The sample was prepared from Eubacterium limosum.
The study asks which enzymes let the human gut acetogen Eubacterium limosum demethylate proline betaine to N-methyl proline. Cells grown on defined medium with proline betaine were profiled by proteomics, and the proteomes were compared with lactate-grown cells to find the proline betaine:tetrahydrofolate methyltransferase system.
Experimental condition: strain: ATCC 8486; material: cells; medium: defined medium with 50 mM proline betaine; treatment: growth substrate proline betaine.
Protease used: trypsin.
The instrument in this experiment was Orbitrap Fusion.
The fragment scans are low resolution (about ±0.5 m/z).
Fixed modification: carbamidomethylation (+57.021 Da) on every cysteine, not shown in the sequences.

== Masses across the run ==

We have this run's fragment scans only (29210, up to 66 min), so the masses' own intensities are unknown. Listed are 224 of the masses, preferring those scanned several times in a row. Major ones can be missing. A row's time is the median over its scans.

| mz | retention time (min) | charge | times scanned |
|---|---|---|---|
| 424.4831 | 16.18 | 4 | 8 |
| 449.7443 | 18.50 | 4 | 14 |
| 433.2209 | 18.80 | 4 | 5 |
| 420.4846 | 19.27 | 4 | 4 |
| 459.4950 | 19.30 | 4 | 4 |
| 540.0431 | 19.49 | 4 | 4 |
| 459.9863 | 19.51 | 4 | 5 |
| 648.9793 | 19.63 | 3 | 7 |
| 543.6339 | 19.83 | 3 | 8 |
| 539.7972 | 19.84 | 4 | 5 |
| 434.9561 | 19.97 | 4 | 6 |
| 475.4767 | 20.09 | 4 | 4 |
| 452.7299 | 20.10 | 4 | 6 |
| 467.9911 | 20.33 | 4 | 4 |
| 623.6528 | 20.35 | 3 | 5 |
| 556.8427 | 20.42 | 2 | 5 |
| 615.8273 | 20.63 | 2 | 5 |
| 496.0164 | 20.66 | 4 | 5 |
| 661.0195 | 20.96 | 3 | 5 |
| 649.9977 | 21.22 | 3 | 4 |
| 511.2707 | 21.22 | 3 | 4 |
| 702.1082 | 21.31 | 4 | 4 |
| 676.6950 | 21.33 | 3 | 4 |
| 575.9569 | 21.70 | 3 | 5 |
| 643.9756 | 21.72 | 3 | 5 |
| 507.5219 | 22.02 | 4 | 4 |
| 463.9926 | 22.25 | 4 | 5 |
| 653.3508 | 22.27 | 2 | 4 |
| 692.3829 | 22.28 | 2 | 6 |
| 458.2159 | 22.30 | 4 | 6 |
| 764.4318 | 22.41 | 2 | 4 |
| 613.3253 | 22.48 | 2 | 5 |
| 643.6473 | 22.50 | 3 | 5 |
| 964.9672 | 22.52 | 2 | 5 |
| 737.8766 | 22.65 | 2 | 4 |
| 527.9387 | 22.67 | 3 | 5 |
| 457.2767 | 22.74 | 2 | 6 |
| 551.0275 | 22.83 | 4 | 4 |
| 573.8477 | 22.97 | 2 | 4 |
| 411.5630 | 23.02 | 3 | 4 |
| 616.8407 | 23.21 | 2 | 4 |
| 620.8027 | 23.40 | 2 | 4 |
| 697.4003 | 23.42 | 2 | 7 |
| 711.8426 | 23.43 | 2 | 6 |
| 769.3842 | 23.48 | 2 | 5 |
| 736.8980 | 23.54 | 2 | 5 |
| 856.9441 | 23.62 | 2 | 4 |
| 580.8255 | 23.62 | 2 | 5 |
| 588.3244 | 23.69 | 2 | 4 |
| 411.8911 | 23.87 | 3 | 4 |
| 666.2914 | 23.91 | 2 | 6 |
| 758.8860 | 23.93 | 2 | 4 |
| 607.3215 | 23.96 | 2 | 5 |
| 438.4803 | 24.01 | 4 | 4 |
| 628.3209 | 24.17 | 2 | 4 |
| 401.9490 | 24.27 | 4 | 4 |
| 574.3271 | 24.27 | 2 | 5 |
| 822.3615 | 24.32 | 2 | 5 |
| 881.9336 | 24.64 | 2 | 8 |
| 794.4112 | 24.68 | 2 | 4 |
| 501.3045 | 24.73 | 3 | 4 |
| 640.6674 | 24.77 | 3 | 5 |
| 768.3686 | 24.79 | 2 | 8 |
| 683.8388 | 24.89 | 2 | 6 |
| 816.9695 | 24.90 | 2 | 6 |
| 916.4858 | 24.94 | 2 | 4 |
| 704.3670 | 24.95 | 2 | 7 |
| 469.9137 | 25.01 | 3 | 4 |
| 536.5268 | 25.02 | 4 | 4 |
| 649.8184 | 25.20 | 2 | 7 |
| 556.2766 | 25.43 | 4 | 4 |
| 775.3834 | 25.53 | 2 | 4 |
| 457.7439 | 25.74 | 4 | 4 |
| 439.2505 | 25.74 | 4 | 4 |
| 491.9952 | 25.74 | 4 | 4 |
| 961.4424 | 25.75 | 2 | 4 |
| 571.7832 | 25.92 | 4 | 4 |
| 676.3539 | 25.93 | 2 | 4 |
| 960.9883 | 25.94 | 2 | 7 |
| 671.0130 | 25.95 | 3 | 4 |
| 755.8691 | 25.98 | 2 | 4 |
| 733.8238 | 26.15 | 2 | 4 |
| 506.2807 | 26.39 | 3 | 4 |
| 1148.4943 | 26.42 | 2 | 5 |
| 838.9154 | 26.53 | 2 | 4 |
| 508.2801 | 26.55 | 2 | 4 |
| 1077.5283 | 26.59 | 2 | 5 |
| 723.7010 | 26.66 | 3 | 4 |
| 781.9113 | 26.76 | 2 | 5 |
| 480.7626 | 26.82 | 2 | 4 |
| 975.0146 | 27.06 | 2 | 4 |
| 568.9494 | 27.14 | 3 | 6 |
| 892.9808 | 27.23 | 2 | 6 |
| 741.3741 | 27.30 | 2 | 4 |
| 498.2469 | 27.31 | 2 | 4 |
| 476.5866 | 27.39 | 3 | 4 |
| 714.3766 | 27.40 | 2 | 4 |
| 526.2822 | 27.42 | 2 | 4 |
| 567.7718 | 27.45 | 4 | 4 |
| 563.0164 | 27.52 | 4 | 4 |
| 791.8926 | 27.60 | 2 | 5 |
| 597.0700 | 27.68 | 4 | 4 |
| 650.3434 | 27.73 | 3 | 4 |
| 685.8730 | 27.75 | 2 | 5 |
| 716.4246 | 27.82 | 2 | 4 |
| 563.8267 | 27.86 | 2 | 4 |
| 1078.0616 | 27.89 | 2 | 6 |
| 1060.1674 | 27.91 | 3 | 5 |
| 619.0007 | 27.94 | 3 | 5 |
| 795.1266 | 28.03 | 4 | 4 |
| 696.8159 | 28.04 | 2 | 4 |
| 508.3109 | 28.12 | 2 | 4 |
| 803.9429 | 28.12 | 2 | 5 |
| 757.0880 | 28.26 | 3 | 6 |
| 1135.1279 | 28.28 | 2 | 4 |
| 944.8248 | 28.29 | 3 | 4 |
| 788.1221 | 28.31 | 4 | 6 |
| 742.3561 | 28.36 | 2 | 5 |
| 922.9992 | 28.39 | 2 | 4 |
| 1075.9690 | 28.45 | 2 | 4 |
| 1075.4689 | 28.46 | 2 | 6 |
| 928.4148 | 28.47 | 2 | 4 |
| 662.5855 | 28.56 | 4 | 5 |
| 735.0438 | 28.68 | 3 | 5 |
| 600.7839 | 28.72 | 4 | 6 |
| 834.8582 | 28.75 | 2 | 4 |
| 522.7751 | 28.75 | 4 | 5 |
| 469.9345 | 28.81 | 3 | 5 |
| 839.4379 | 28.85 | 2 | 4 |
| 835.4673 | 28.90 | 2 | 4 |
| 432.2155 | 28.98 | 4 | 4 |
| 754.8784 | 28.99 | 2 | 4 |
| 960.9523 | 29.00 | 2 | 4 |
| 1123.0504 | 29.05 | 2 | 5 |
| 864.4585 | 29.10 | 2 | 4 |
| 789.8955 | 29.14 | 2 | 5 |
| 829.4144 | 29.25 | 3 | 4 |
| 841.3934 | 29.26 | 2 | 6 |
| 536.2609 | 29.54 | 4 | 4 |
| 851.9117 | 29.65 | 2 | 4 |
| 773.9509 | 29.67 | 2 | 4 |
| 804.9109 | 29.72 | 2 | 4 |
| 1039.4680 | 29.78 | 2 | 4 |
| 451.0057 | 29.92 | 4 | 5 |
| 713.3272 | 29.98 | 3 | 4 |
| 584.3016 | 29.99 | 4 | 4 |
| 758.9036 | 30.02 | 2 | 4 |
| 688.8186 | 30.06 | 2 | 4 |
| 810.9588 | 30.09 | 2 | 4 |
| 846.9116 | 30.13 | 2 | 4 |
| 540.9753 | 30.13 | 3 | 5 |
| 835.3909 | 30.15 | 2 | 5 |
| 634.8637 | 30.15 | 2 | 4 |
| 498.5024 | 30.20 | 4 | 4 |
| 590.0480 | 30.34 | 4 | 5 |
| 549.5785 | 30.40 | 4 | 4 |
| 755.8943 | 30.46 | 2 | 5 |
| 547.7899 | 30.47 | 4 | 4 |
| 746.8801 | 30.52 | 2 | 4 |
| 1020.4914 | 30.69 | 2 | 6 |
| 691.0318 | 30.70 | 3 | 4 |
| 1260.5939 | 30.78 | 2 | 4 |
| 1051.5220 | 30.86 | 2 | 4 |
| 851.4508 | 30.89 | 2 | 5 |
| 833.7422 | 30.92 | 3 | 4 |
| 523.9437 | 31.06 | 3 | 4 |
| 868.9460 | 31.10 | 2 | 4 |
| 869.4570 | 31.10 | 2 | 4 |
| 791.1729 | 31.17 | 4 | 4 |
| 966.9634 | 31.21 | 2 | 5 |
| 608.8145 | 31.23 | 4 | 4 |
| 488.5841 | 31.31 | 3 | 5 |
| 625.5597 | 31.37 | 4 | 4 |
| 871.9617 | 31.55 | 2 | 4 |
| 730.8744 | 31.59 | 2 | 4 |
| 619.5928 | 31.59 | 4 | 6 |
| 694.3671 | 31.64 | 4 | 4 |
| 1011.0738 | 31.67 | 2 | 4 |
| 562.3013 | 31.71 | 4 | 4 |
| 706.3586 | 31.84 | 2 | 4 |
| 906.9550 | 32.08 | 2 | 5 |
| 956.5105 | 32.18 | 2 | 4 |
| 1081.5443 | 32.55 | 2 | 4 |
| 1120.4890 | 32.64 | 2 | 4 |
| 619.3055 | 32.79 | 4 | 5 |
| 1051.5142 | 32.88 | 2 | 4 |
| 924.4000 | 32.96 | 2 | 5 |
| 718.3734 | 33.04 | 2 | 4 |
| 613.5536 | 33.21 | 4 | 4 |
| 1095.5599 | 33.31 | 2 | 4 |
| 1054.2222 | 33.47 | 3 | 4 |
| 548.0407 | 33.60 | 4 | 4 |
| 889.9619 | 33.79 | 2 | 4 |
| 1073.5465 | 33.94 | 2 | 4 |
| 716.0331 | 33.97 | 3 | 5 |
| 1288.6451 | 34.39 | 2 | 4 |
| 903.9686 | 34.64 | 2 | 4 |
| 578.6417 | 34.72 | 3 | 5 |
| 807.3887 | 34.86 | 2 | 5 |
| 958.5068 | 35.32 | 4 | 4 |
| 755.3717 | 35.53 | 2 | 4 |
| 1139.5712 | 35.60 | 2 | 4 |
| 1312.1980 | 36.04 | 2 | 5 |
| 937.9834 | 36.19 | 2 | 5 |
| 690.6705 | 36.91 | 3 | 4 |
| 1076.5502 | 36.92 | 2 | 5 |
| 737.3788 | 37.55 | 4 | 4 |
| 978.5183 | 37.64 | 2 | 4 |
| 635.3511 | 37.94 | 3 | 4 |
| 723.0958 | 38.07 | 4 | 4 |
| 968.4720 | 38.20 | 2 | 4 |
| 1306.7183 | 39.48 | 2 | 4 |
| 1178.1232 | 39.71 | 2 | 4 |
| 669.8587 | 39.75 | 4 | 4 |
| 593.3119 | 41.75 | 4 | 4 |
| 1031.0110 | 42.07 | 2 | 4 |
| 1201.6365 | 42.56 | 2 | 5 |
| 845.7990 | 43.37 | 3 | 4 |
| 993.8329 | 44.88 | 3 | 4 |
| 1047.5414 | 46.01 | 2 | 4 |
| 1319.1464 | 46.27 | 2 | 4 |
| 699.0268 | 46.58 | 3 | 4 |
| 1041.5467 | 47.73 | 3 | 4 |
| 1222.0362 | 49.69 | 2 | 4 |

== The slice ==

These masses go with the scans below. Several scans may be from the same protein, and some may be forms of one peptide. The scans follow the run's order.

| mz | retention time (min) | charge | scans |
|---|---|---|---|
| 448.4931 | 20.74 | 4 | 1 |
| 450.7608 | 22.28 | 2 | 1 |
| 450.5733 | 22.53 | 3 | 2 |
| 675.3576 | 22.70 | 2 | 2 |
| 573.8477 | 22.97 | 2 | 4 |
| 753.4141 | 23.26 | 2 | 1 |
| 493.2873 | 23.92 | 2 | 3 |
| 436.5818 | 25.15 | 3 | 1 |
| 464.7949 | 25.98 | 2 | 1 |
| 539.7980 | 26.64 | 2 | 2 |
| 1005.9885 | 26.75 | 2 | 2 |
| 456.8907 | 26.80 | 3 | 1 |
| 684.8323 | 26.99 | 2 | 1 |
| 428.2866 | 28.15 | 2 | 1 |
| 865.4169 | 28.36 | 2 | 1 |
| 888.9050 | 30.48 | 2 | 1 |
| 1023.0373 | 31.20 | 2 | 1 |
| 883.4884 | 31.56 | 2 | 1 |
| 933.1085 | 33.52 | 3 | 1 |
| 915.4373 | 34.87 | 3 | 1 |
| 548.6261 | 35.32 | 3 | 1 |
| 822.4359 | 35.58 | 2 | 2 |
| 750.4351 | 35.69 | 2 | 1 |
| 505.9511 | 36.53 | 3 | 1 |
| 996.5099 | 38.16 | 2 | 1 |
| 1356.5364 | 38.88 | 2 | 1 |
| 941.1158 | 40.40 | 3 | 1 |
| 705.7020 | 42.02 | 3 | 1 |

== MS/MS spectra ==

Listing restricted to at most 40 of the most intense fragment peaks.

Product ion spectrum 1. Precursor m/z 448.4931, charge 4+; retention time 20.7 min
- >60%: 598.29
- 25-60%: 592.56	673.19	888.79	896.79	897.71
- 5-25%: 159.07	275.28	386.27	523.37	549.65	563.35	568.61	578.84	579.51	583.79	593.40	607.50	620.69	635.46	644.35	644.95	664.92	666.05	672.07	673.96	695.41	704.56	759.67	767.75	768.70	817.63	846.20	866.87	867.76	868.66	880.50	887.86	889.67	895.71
Matched peaks: none
Top hit: none found

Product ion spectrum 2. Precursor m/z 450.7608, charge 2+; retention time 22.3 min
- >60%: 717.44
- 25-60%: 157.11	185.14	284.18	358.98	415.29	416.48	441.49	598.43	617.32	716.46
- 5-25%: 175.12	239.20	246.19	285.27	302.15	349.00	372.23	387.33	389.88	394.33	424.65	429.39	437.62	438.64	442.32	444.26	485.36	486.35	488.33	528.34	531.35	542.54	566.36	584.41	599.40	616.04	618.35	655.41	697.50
Matched peaks: 175.12 (y1), 488.33 (y4), 617.32 (y5), 716.46 (y6), 358.98 (y6++), 415.29 (y7++), 185.14 (b2), 284.18 (b3), 157.11 (a2 or y1-H2O), 441.49 (p-H2O++), 618.35 (y5 13C)
Top hit: ALVEEAIR [99%]

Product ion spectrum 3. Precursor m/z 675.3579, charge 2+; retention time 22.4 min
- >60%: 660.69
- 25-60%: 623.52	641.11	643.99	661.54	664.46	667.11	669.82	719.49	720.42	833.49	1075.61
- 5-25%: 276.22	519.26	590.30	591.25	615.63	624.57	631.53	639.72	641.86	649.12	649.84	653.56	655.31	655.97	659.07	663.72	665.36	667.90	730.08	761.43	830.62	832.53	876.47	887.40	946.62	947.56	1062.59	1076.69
Matched peaks: 519.26 (y4), 590.30 (y5), 719.49 (y6), 832.53 (y7), 276.22 (b2), 631.53 (b5)
Top hit: FKEILEATENR [90%]

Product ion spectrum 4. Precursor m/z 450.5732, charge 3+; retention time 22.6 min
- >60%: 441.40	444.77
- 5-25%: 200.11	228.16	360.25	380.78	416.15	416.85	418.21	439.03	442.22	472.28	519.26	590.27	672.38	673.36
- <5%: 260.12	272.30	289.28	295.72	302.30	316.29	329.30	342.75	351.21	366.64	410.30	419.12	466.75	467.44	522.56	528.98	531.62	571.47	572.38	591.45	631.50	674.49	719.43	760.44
The same neutral mass as scan 3, at another charge and at about the same time. Shared peaks include scan 3's b5, y4, y5 and y6.
Matched peaks: 289.28 (y2), 418.21 (y3), 519.26 (y4), 590.27 (y5), 295.72 (y5++), 719.43 (y6), 360.25 (y6++), 416.85 (y7++), 631.50 (b5), 316.29 (b5++), 760.44 (b6), 380.78 (b6++), 466.75 (b8++), 444.77 (p-H2O+++), 591.45 (y5 13C)
Top hit: FKEILEATENR [99%]

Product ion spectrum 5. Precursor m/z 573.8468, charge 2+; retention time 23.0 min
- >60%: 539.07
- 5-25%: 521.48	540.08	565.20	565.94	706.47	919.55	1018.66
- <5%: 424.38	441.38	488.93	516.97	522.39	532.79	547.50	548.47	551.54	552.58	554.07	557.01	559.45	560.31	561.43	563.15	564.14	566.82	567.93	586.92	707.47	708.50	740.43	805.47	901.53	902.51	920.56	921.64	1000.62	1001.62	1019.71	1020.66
Matched peaks: 522.39 (y4), 706.47 (y6), 919.55 (y8), 1018.66 (y9), 441.38 (b4), 521.48 (b5-NH3), 565.20 (p-H2O++), 707.47 (y6 13C), 920.56 (y8 13C), 1019.71 (y9 13C)
Top hit: KVNVPSYLVK [99%]

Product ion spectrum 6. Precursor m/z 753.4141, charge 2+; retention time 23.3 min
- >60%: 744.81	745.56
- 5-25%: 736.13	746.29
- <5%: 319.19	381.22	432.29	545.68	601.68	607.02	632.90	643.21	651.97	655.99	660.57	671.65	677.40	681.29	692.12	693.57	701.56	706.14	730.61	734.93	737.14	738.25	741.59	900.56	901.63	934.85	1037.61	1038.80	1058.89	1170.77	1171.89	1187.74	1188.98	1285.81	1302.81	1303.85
Matched peaks: 319.19 (y3), 432.29 (y4), 900.56 (y8), 1037.61 (y9), 677.40 (b6), 1187.74 (b10), 1285.81 (b11-NH3), 744.81 (p-H2O++), 901.63 (y8 13C)
Top hit: QLVQHAHFLIN(deam)GK [99%]

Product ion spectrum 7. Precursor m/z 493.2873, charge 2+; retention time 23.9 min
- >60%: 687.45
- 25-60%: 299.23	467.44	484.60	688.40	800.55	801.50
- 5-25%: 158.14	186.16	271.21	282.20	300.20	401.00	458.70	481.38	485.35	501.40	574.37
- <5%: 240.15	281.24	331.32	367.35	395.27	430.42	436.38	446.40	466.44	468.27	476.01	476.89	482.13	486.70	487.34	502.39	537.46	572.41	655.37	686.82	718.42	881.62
Matched peaks: 574.37 (y5), 687.45 (y6), 800.55 (y7), 436.38 (y8++), 186.16 (b2), 299.23 (b3), 281.24 (b3-H2O), 282.20 (b3-NH3), 395.27 (b4-NH3), 158.14 (a2), 271.21 (a3), 484.60 (p-H2O++), 688.40 (y6 13C), 801.50 (y7 13C)
Top hit: NAILEGIQK [70%]

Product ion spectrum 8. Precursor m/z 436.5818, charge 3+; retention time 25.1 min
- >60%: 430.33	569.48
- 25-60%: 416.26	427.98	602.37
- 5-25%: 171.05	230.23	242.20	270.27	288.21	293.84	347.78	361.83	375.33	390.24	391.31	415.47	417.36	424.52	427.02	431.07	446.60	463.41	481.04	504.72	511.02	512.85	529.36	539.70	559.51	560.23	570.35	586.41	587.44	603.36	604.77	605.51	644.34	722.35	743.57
Matched peaks: 288.21 (y2), 416.26 (y3), 529.36 (y4), 586.41 (y5), 293.84 (y5++), 375.33 (y6++), 230.23 (b2), 430.33 (b4), 722.35 (b6), 361.83 (b6++), 390.24 (b7++), 511.02 (b9++), 270.27 (y2-H2O), 417.36 (y3 13C), 587.44 (y5 13C)
Top hit: TKLSEYGLQLR [99%]

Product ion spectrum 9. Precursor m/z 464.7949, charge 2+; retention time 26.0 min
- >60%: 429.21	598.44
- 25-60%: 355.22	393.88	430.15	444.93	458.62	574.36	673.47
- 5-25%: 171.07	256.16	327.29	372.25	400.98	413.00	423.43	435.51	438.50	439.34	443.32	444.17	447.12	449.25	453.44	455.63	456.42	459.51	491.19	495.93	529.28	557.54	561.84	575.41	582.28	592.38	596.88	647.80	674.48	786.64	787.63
Matched peaks: 574.36 (y5), 673.47 (y6), 786.64 (y7), 393.88 (y7++), 429.21 (y8++), 256.16 (b3), 355.22 (b4), 582.28 (b6), 443.32 (y4-H2O), 327.29 (a4), 575.41 (y5 13C), 674.48 (y6 13C), 787.63 (y7 13C)
Top hit: AALVLNISK [99%]

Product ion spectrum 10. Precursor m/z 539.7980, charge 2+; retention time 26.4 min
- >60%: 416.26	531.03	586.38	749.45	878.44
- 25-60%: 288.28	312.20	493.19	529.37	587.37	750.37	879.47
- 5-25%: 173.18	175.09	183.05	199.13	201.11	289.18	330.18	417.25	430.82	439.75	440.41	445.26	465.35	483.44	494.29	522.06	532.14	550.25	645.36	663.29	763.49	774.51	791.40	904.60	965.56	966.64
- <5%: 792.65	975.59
Relative to scan 8, this peptide measures about 229.14 Da lighter. Shared peaks include that scan's y2, y3, y4 and y5. Shifted by that mass: that scan's b4 to 201.11 (b2 here), b6 to 493.19 (b4 here).
Matched peaks: 175.09 (y1), 288.28 (y2), 416.26 (y3), 529.37 (y4), 586.38 (y5), 749.45 (y6), 878.44 (y7), 439.75 (y7++), 965.56 (y8), 483.44 (y8++), 201.11 (b2), 330.18 (b3), 493.19 (b4), 550.25 (b5), 663.29 (b6), 791.40 (b7), 904.60 (b8), 430.82 (y7-H2O++), 183.05 (b2-H2O), 312.20 (b3-H2O), 645.36 (b6-H2O), 774.51 (b7-NH3), 173.18 (a2), 763.49 (a7), 531.03 (p-H2O++), 417.25 (y3 13C), 494.29 (b4 13C), 587.37 (y5 13C), 750.37 (y6 13C), 879.47 (y7 13C), 966.64 (y8 13C)
Top hit: LSEYGLQLR [99%]

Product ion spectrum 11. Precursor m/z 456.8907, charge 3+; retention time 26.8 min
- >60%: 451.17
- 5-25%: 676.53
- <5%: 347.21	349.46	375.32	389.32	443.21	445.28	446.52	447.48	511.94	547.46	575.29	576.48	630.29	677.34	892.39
Matched peaks: 575.29 (y5), 451.17 (p-H2O+++), 576.48 (y5 13C)
Top hit: QFAHYFDLAEK [99%]

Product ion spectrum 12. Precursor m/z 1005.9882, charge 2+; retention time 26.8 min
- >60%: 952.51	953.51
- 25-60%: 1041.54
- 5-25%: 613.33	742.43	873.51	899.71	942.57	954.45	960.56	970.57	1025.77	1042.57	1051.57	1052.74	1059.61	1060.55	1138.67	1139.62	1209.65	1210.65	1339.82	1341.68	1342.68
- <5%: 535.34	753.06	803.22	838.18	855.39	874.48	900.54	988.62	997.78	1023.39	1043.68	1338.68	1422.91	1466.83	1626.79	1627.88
Matched peaks: 613.33 (y5), 742.43 (y6), 952.51 (y8), 1051.57 (y9), 1138.67 (y10), 1209.65 (y11), 1338.68 (y12), 1466.83 (y13), 1626.79 (y14), 873.51 (b8), 960.56 (b9), 1059.61 (b10), 942.57 (b9-H2O), 1041.54 (b10-H2O), 874.48 (b8 13C), 953.51 (y8 13C), 1052.74 (y9 13C), 1060.55 (b10 13C), 1210.65 (y11 13C), 1627.88 (y14 13C)
Top hit: IVTACQEASVPIESYESK [99%]

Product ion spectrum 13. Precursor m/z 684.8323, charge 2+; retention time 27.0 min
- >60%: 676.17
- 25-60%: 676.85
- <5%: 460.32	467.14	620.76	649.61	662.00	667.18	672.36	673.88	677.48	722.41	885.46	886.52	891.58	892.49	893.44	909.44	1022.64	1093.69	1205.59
Matched peaks: 460.32 (y4), 891.58 (b7-H2O), 676.17 (p-H2O++)
Top hit: QFAHYFDLAEK [99%]

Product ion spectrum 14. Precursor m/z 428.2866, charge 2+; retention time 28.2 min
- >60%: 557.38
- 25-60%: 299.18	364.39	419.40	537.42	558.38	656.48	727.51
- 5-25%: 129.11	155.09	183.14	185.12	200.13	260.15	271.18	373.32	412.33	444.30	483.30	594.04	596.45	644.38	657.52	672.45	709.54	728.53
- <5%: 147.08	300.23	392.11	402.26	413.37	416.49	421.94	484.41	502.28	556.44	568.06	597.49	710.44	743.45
Matched peaks: 147.08 (y1), 260.15 (y2), 373.32 (y3), 444.30 (y4), 557.38 (y5), 656.48 (y6), 727.51 (y7), 364.39 (y7++), 200.13 (b3), 299.18 (b4), 412.33 (b5), 483.30 (b6), 596.45 (b7), 709.54 (b8), 183.14 (b3-NH3), 271.18 (a4), 419.40 (p-H2O++), 413.37 (b5 13C), 484.41 (b6 13C), 558.38 (y5 13C), 597.49 (b7 13C), 657.52 (y6 13C), 728.53 (y7 13C)
Top hit: GAAVIALLK [99%]

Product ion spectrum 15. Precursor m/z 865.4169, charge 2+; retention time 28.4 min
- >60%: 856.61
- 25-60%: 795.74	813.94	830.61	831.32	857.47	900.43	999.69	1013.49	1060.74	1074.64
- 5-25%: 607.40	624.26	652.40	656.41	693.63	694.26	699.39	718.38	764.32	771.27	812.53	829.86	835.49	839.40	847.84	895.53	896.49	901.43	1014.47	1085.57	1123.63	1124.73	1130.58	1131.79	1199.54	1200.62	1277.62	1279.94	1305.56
Matched peaks: 652.40 (y5), 895.53 (y8), 1123.63 (y10), 1279.94 (y12), 607.40 (b6), 835.49 (b8), 1305.56 (b13), 694.26 (a7), 856.61 (p-H2O++), 896.49 (y8 13C), 1124.73 (y10 13C)
Top hit: AYTDGVDITAAQVYDK [90%]

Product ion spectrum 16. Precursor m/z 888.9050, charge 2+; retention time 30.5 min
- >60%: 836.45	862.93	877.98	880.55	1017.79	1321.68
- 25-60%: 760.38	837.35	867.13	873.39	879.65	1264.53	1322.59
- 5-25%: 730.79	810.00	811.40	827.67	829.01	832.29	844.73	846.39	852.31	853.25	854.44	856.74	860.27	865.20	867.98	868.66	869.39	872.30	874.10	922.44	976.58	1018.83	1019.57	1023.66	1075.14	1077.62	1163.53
Matched peaks: 760.38 (y6), 1019.57 (y8), 1163.53 (y10), 1264.53 (y11), 1321.68 (y12), 879.65 (p-H2O++), 1322.59 (y12 13C)
Top hit: NGGNLGTSGCVSFMFTK [90%]

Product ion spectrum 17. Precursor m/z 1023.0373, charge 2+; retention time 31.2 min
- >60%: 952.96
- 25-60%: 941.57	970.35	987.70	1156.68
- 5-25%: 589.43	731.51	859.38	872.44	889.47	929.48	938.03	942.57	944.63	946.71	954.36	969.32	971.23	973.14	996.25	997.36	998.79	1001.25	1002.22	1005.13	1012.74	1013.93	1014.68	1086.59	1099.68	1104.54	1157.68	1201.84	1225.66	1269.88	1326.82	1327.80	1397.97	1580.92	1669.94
Matched peaks: 589.43 (y6), 731.51 (y8), 941.57 (y10), 1012.74 (y11), 1099.68 (y12), 1156.68 (y13), 1269.88 (y14), 1326.82 (y15), 1397.97 (y16), 938.03 (y20++), 889.47 (b9), 946.71 (b10), 1104.54 (b12), 1201.84 (b13), 1669.94 (b19), 872.44 (b9-NH3), 929.48 (b10-NH3), 1086.59 (b12-H2O), 1580.92 (b18-H2O), 1013.93 (p-H2O++), 942.57 (y10 13C), 1157.68 (y13 13C)
Top hit: GIFSNEAGLGSAPIAAAAAQTK [99%]

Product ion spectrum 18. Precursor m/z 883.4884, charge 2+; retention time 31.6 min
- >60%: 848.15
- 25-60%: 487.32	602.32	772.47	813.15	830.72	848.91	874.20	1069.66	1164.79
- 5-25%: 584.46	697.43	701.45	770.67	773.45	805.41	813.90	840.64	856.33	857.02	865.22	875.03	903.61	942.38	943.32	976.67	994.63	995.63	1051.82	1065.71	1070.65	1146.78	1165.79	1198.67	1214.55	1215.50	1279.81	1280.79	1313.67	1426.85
Matched peaks: 487.32 (y4), 602.32 (y5), 701.45 (y6), 772.47 (y7), 1069.66 (y10), 1198.67 (y11), 1313.67 (y12), 1426.85 (y13), 770.67 (y14++), 697.43 (b6), 994.63 (b9), 1065.71 (b10), 1164.79 (b11), 1279.81 (b12), 584.46 (y5-H2O), 976.67 (b9-H2O), 1146.78 (b11-H2O), 773.45 (y7 13C), 995.63 (b9 13C), 1070.65 (y10 13C), 1165.79 (b11 13C), 1280.79 (b12 13C)
Top hit: LIILDEPTVAVDPQSR [99%]

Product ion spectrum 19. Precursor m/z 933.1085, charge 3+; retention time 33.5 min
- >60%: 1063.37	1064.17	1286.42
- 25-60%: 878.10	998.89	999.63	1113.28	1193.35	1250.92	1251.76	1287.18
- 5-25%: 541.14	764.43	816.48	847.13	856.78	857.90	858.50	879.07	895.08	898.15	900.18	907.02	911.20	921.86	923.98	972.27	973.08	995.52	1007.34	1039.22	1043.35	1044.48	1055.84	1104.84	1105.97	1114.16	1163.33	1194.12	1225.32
Matched peaks: 998.89 (y16++), 1063.37 (y17++), 1113.28 (y18++), 1193.35 (y19++), 1250.92 (y20++), 1286.42 (y21++), 857.90 (y21+++), 1007.34 (b17++), 764.43 (y12++ or b13++), 878.10 (y14++ or b15++), 1043.35 (y8 or b9)
Top hit: LLADCVEELNLQENLEEAHELCR [90%]

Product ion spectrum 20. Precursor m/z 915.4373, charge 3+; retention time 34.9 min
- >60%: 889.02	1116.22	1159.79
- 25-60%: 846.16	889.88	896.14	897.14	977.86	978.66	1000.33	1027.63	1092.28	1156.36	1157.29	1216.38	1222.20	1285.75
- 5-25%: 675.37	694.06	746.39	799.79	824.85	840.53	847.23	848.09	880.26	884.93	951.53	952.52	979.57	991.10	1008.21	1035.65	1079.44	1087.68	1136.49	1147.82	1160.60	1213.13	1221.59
Matched peaks: 675.37 (y7), 746.39 (y8), 1079.44 (y11), 1136.49 (y12), 694.06 (y14++), 799.79 (y16++), 1087.68 (y21++), 1116.22 (y22++), 1159.79 (y23++), 1216.38 (y24++), 1035.65 (b20++), 1221.59 (b24++), 1285.75 (b26++), 991.10 (b19-H2O++)
Top hit: ALEISGCSAQEVIHIGDSMASDVAGAR [99%]

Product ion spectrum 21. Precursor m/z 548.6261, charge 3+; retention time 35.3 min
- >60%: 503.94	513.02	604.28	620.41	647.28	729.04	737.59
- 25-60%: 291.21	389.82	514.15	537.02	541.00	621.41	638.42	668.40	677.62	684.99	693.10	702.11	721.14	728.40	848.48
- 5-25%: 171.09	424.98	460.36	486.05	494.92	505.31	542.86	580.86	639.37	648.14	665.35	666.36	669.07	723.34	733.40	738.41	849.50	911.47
Matched peaks: 291.21 (y3), 505.31 (y5), 620.41 (y6), 733.40 (y7), 848.48 (y8), 424.98 (y8++), 460.36 (y9++), 503.94 (y10++), 702.11 (y13++), 737.59 (y14++), 171.09 (b2), 638.42 (b6), 911.47 (b9), 513.02 (b10++), 677.62 (b13++), 721.14 (b14++), 494.92 (y10-H2O++), 389.82 (b8-H2O++), 668.40 (b13-H2O++), 542.86 (p-H2O+++), 621.41 (y6 13C), 639.37 (b6 13C), 849.50 (y8 13C)
Top hit: AVAPWLSADLDTLSGK [99%]

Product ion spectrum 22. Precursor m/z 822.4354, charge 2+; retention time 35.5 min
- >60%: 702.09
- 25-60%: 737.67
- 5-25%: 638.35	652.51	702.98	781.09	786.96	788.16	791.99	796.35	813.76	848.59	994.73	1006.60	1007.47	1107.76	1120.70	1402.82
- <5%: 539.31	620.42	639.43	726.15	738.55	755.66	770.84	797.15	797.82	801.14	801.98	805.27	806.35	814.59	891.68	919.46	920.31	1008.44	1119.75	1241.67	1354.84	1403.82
Same neutral mass as scan 21, at another charge and at about the same time. Shared peaks include that scan's b6, y8, y13++ and y14++.
Matched peaks: 848.59 (y8), 919.46 (y9), 1119.75 (y11), 1402.82 (y13), 702.09 (y13++), 737.67 (y14++), 786.96 (y15++), 638.35 (b6), 796.35 (b8), 1006.60 (y10 or b10-H2O), 639.43 (b6 13C), 920.31 (y9 13C), 1403.82 (y13 13C)
Top hit: AVAPWLSADLDTLSGK [99%]

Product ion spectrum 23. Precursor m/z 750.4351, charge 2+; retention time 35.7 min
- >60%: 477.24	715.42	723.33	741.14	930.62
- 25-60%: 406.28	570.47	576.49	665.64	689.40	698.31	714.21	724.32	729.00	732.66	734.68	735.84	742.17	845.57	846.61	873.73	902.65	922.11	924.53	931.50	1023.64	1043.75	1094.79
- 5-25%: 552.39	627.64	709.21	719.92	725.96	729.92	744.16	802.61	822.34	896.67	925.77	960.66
Matched peaks: 406.28 (y3), 477.24 (y4), 576.49 (y5), 689.40 (y6), 802.61 (y7), 873.73 (y8), 930.62 (y9), 1043.75 (y10), 665.64 (y14++), 570.47 (b7), 627.64 (b8), 698.31 (b9), 924.53 (b11), 1023.64 (b12), 1094.79 (b13), 552.39 (b7-H2O), 931.50 (y9 13C)
Top hit: AVTGGAIGAIIVAMQK [99%]

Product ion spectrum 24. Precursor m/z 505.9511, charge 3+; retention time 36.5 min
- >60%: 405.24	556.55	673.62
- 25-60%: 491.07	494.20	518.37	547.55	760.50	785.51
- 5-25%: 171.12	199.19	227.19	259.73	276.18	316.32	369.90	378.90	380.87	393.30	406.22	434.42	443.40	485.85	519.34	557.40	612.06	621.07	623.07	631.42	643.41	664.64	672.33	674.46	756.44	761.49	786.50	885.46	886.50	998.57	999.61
Matched peaks: 276.18 (y2), 405.24 (y3), 518.37 (y4), 259.73 (y4++), 631.42 (y5), 316.32 (y5++), 760.50 (y6), 380.87 (y6++), 494.20 (y8++), 623.07 (y11++), 673.62 (y12++), 171.12 (b2), 643.41 (b7), 756.44 (b8), 378.90 (b8++), 885.46 (b9), 443.40 (b9++), 998.57 (b10), 556.55 (b11++), 621.07 (b12++), 369.90 (b8-H2O++), 434.42 (b9-H2O++), 491.07 (b10-H2O++), 547.55 (b11-H2O++), 612.06 (b12-H2O++), 406.22 (y3 13C), 519.34 (y4 13C), 761.49 (y6 13C), 886.50 (b9 13C), 999.61 (b10 13C)
Top hit: GITGSNLLEILETR [99%]

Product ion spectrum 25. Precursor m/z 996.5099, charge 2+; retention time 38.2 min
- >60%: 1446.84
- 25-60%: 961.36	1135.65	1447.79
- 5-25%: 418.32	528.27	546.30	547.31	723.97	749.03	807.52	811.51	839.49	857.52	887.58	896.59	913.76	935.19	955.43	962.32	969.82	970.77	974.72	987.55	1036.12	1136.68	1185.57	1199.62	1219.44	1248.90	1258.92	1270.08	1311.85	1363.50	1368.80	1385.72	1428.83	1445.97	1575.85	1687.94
Matched peaks: 418.32 (y4), 547.31 (y5), 807.52 (y7), 1135.65 (y10), 1248.90 (y11), 1446.84 (y13), 723.97 (y13++), 1575.85 (y14), 896.59 (y16++), 546.30 (b5), 857.52 (b8), 1185.57 (b11), 1687.94 (b15), 887.58 (y16-H2O++), 528.27 (b5-H2O), 839.49 (b8-H2O), 987.55 (p-H2O++), 1136.68 (y10 13C), 1447.79 (y13 13C)
Top hit: VTSEEPTLNDVFLEITGK [99%]

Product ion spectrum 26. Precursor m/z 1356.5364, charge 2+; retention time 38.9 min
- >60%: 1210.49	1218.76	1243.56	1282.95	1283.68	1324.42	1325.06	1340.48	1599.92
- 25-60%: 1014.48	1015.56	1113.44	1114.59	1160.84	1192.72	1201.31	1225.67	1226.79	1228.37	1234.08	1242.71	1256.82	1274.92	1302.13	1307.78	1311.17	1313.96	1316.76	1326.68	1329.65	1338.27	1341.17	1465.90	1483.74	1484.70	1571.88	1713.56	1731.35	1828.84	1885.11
Matched peaks: 1014.48 (y7), 1242.71 (y9), 1483.74 (y11), 1713.56 (y13), 1234.08 (y19++), 1228.37 (b10), 1113.44 (y8 or b9), 1484.70 (y11 13C)
Top hit: MLDM(ox)FDDNDDIQEVWHNWNEE via the M+1 peak [75%]; alternatively M(ox)LDMFDDNDDIQEVWHNWNEE via the M+1 peak [10%]

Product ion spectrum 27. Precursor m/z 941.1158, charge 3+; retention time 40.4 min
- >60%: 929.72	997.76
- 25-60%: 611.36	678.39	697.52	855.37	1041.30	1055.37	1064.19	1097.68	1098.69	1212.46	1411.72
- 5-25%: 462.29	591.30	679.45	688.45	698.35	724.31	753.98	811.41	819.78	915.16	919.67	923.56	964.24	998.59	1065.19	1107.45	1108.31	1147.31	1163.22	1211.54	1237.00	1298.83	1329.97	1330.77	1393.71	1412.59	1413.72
Matched peaks: 462.29 (y4), 591.30 (y5), 678.39 (y6), 1393.71 (y13), 697.52 (y13++), 753.98 (y14++), 819.78 (y15++), 855.37 (y16++), 997.76 (y19++), 1041.30 (y20++), 1097.68 (y21++), 1147.31 (y22++), 1211.54 (y23++), 688.45 (y13-H2O++), 611.36 (b6-NH3), 724.31 (b7-NH3), 811.41 (b8-NH3), 679.45 (y6 13C)
Top hit: DNGIEVLSGEVAMIPSTETSLSEEDAK [99%]

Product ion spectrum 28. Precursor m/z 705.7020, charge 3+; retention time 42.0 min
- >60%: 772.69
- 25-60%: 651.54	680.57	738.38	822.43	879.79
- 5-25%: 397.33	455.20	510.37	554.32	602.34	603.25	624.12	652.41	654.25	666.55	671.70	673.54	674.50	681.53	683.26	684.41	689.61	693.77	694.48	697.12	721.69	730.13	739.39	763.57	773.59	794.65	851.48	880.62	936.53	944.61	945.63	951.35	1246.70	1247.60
Matched peaks: 397.33 (y3), 510.37 (y4), 738.38 (y6), 851.48 (y7), 651.54 (y11++), 772.69 (y13++), 822.43 (y14++), 879.79 (y15++), 689.61 (b12++), 763.57 (y13-H2O++), 455.20 (b4-H2O), 554.32 (b5-H2O), 683.26 (b6-H2O), 680.57 (b12-H2O++), 730.13 (b13-H2O++), 794.65 (b14-H2O++), 739.39 (y6 13C)
Top hit: EDIDVEIAEHLIVELYSK [90%]

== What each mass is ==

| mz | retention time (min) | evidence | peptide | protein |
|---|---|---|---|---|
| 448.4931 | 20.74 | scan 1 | unlabelled | - |
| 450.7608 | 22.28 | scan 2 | ALVEEAIR | ABC transporter ATP-binding protein (A0AAC9W4V0) |
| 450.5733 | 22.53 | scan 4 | FKEILEATENR | rpsD |
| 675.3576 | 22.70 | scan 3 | FKEILEATENR | rpsD |
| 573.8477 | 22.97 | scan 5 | KVNVPSYLVK | rpsD |
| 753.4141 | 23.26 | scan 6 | QLVQHAHFLIN(deam)GK | rpsD |
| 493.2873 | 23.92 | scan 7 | NAILEGIQK (uncertain) | ABC transporter ATP-binding protein (A0AAC9W4V0), if the peptide is right |
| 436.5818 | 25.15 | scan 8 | TKLSEYGLQLR | rpsD |
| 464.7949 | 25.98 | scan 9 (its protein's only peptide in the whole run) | AALVLNISK | Hemolysin family protein (A0ABT5UUC7) (rests on one peptide) |
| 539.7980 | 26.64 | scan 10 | LSEYGLQLR | rpsD |
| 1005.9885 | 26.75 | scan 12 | IVTACQEASVPIESYESK | 50S ribosomal protein L7 (A0AAC9QSU3) |
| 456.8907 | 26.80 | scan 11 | QFAHYFDLAEK | rpsD |
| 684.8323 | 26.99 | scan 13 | QFAHYFDLAEK | rpsD |
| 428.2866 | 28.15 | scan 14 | GAAVIALLK | 50S ribosomal protein L7 (A0AAC9QSU3) |
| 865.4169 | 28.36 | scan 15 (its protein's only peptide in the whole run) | AYTDGVDITAAQVYDK | 6-phosphogluconate dehydratase (A0AAC9QU58) (rests on one peptide) |
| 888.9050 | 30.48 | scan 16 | NGGNLGTSGCVSFMFTK | Probable transcriptional regulatory protein B2M23_19885 (A0AAC9QY05) |
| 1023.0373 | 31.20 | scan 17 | GIFSNEAGLGSAPIAAAAAQTK | Sodium:alanine symporter family protein (A0ABT5UIV9) |
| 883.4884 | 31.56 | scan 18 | LIILDEPTVAVDPQSR | ABC transporter ATP-binding protein (A0AAC9W4V0) |
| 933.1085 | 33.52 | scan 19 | LLADCVEELNLQENLEEAHELCR | Hydrolase of the HAD superfamily (A0AAC9W530) |
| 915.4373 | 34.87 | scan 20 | ALEISGCSAQEVIHIGDSMASDVAGAR | Hydrolase of the HAD superfamily (A0AAC9W530) |
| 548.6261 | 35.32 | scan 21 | AVAPWLSADLDTLSGK | rpsD |
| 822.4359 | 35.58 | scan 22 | AVAPWLSADLDTLSGK | rpsD |
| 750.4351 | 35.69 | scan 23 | AVTGGAIGAIIVAMQK | Sodium:alanine symporter family protein (A0ABT5UIV9) |
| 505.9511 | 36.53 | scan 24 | GITGSNLLEILETR | rpsD |
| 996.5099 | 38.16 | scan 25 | VTSEEPTLNDVFLEITGK | ABC transporter ATP-binding protein (A0AAC9W4V0) |
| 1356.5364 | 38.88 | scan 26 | MLDM(ox)FDDNDDIQEVWHNWNEE via the M+1 peak (site uncertain) | Probable transcriptional regulatory protein B2M23_19885 (A0AAC9QY05) |
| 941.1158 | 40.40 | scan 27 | DNGIEVLSGEVAMIPSTETSLSEEDAK | Probable transcriptional regulatory protein B2M23_19885 (A0AAC9QY05) |
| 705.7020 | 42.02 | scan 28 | EDIDVEIAEHLIVELYSK | rpsD |

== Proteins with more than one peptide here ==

- Scans 2, 18 and 25: 3 peptides of ABC transporter ATP-binding protein (B2M23_17970, A0AAC9W4V0). These scans cover residues 112-119, 154-169 and 289-306 of its 310 residues. Scan 7 may belong here too.
- Scans 3, 4, 5, 6, 8, 10, 11, 13, 21, 22, 24 and 28: 9 peptides of Small ribosomal subunit protein uS4 (rpsD, A0AAC9QTD9). These scans cover residues 49-59, 74-84, 87-100, 119-141, 158-184 and 192-209 of its 209 residues.
- Scans 12 and 14: 2 peptides of 50S ribosomal protein L7 (B2M23_05735, A0AAC9QSU3). These scans cover residues 42-59 and 71-79 of its 79 residues.
- Scans 16, 26 and 27: 3 peptides of Probable transcriptional regulatory protein B2M23_19885 (B2M23_19885, A0AAC9QY05). These scans cover residues 120-136, 190-216 and 221-241 of its 241 residues.
- Scans 17 and 23: 2 peptides of Sodium:alanine symporter family protein (PTZ04_00235, A0ABT5UIV9). These scans cover residues 268-283 and 288-309 of its 480 residues.
- Scans 19 and 20: 2 peptides of Hydrolase of the HAD superfamily (B2M23_05560, A0AAC9W530). These scans cover residues 70-92 and 159-185 of its 224 residues.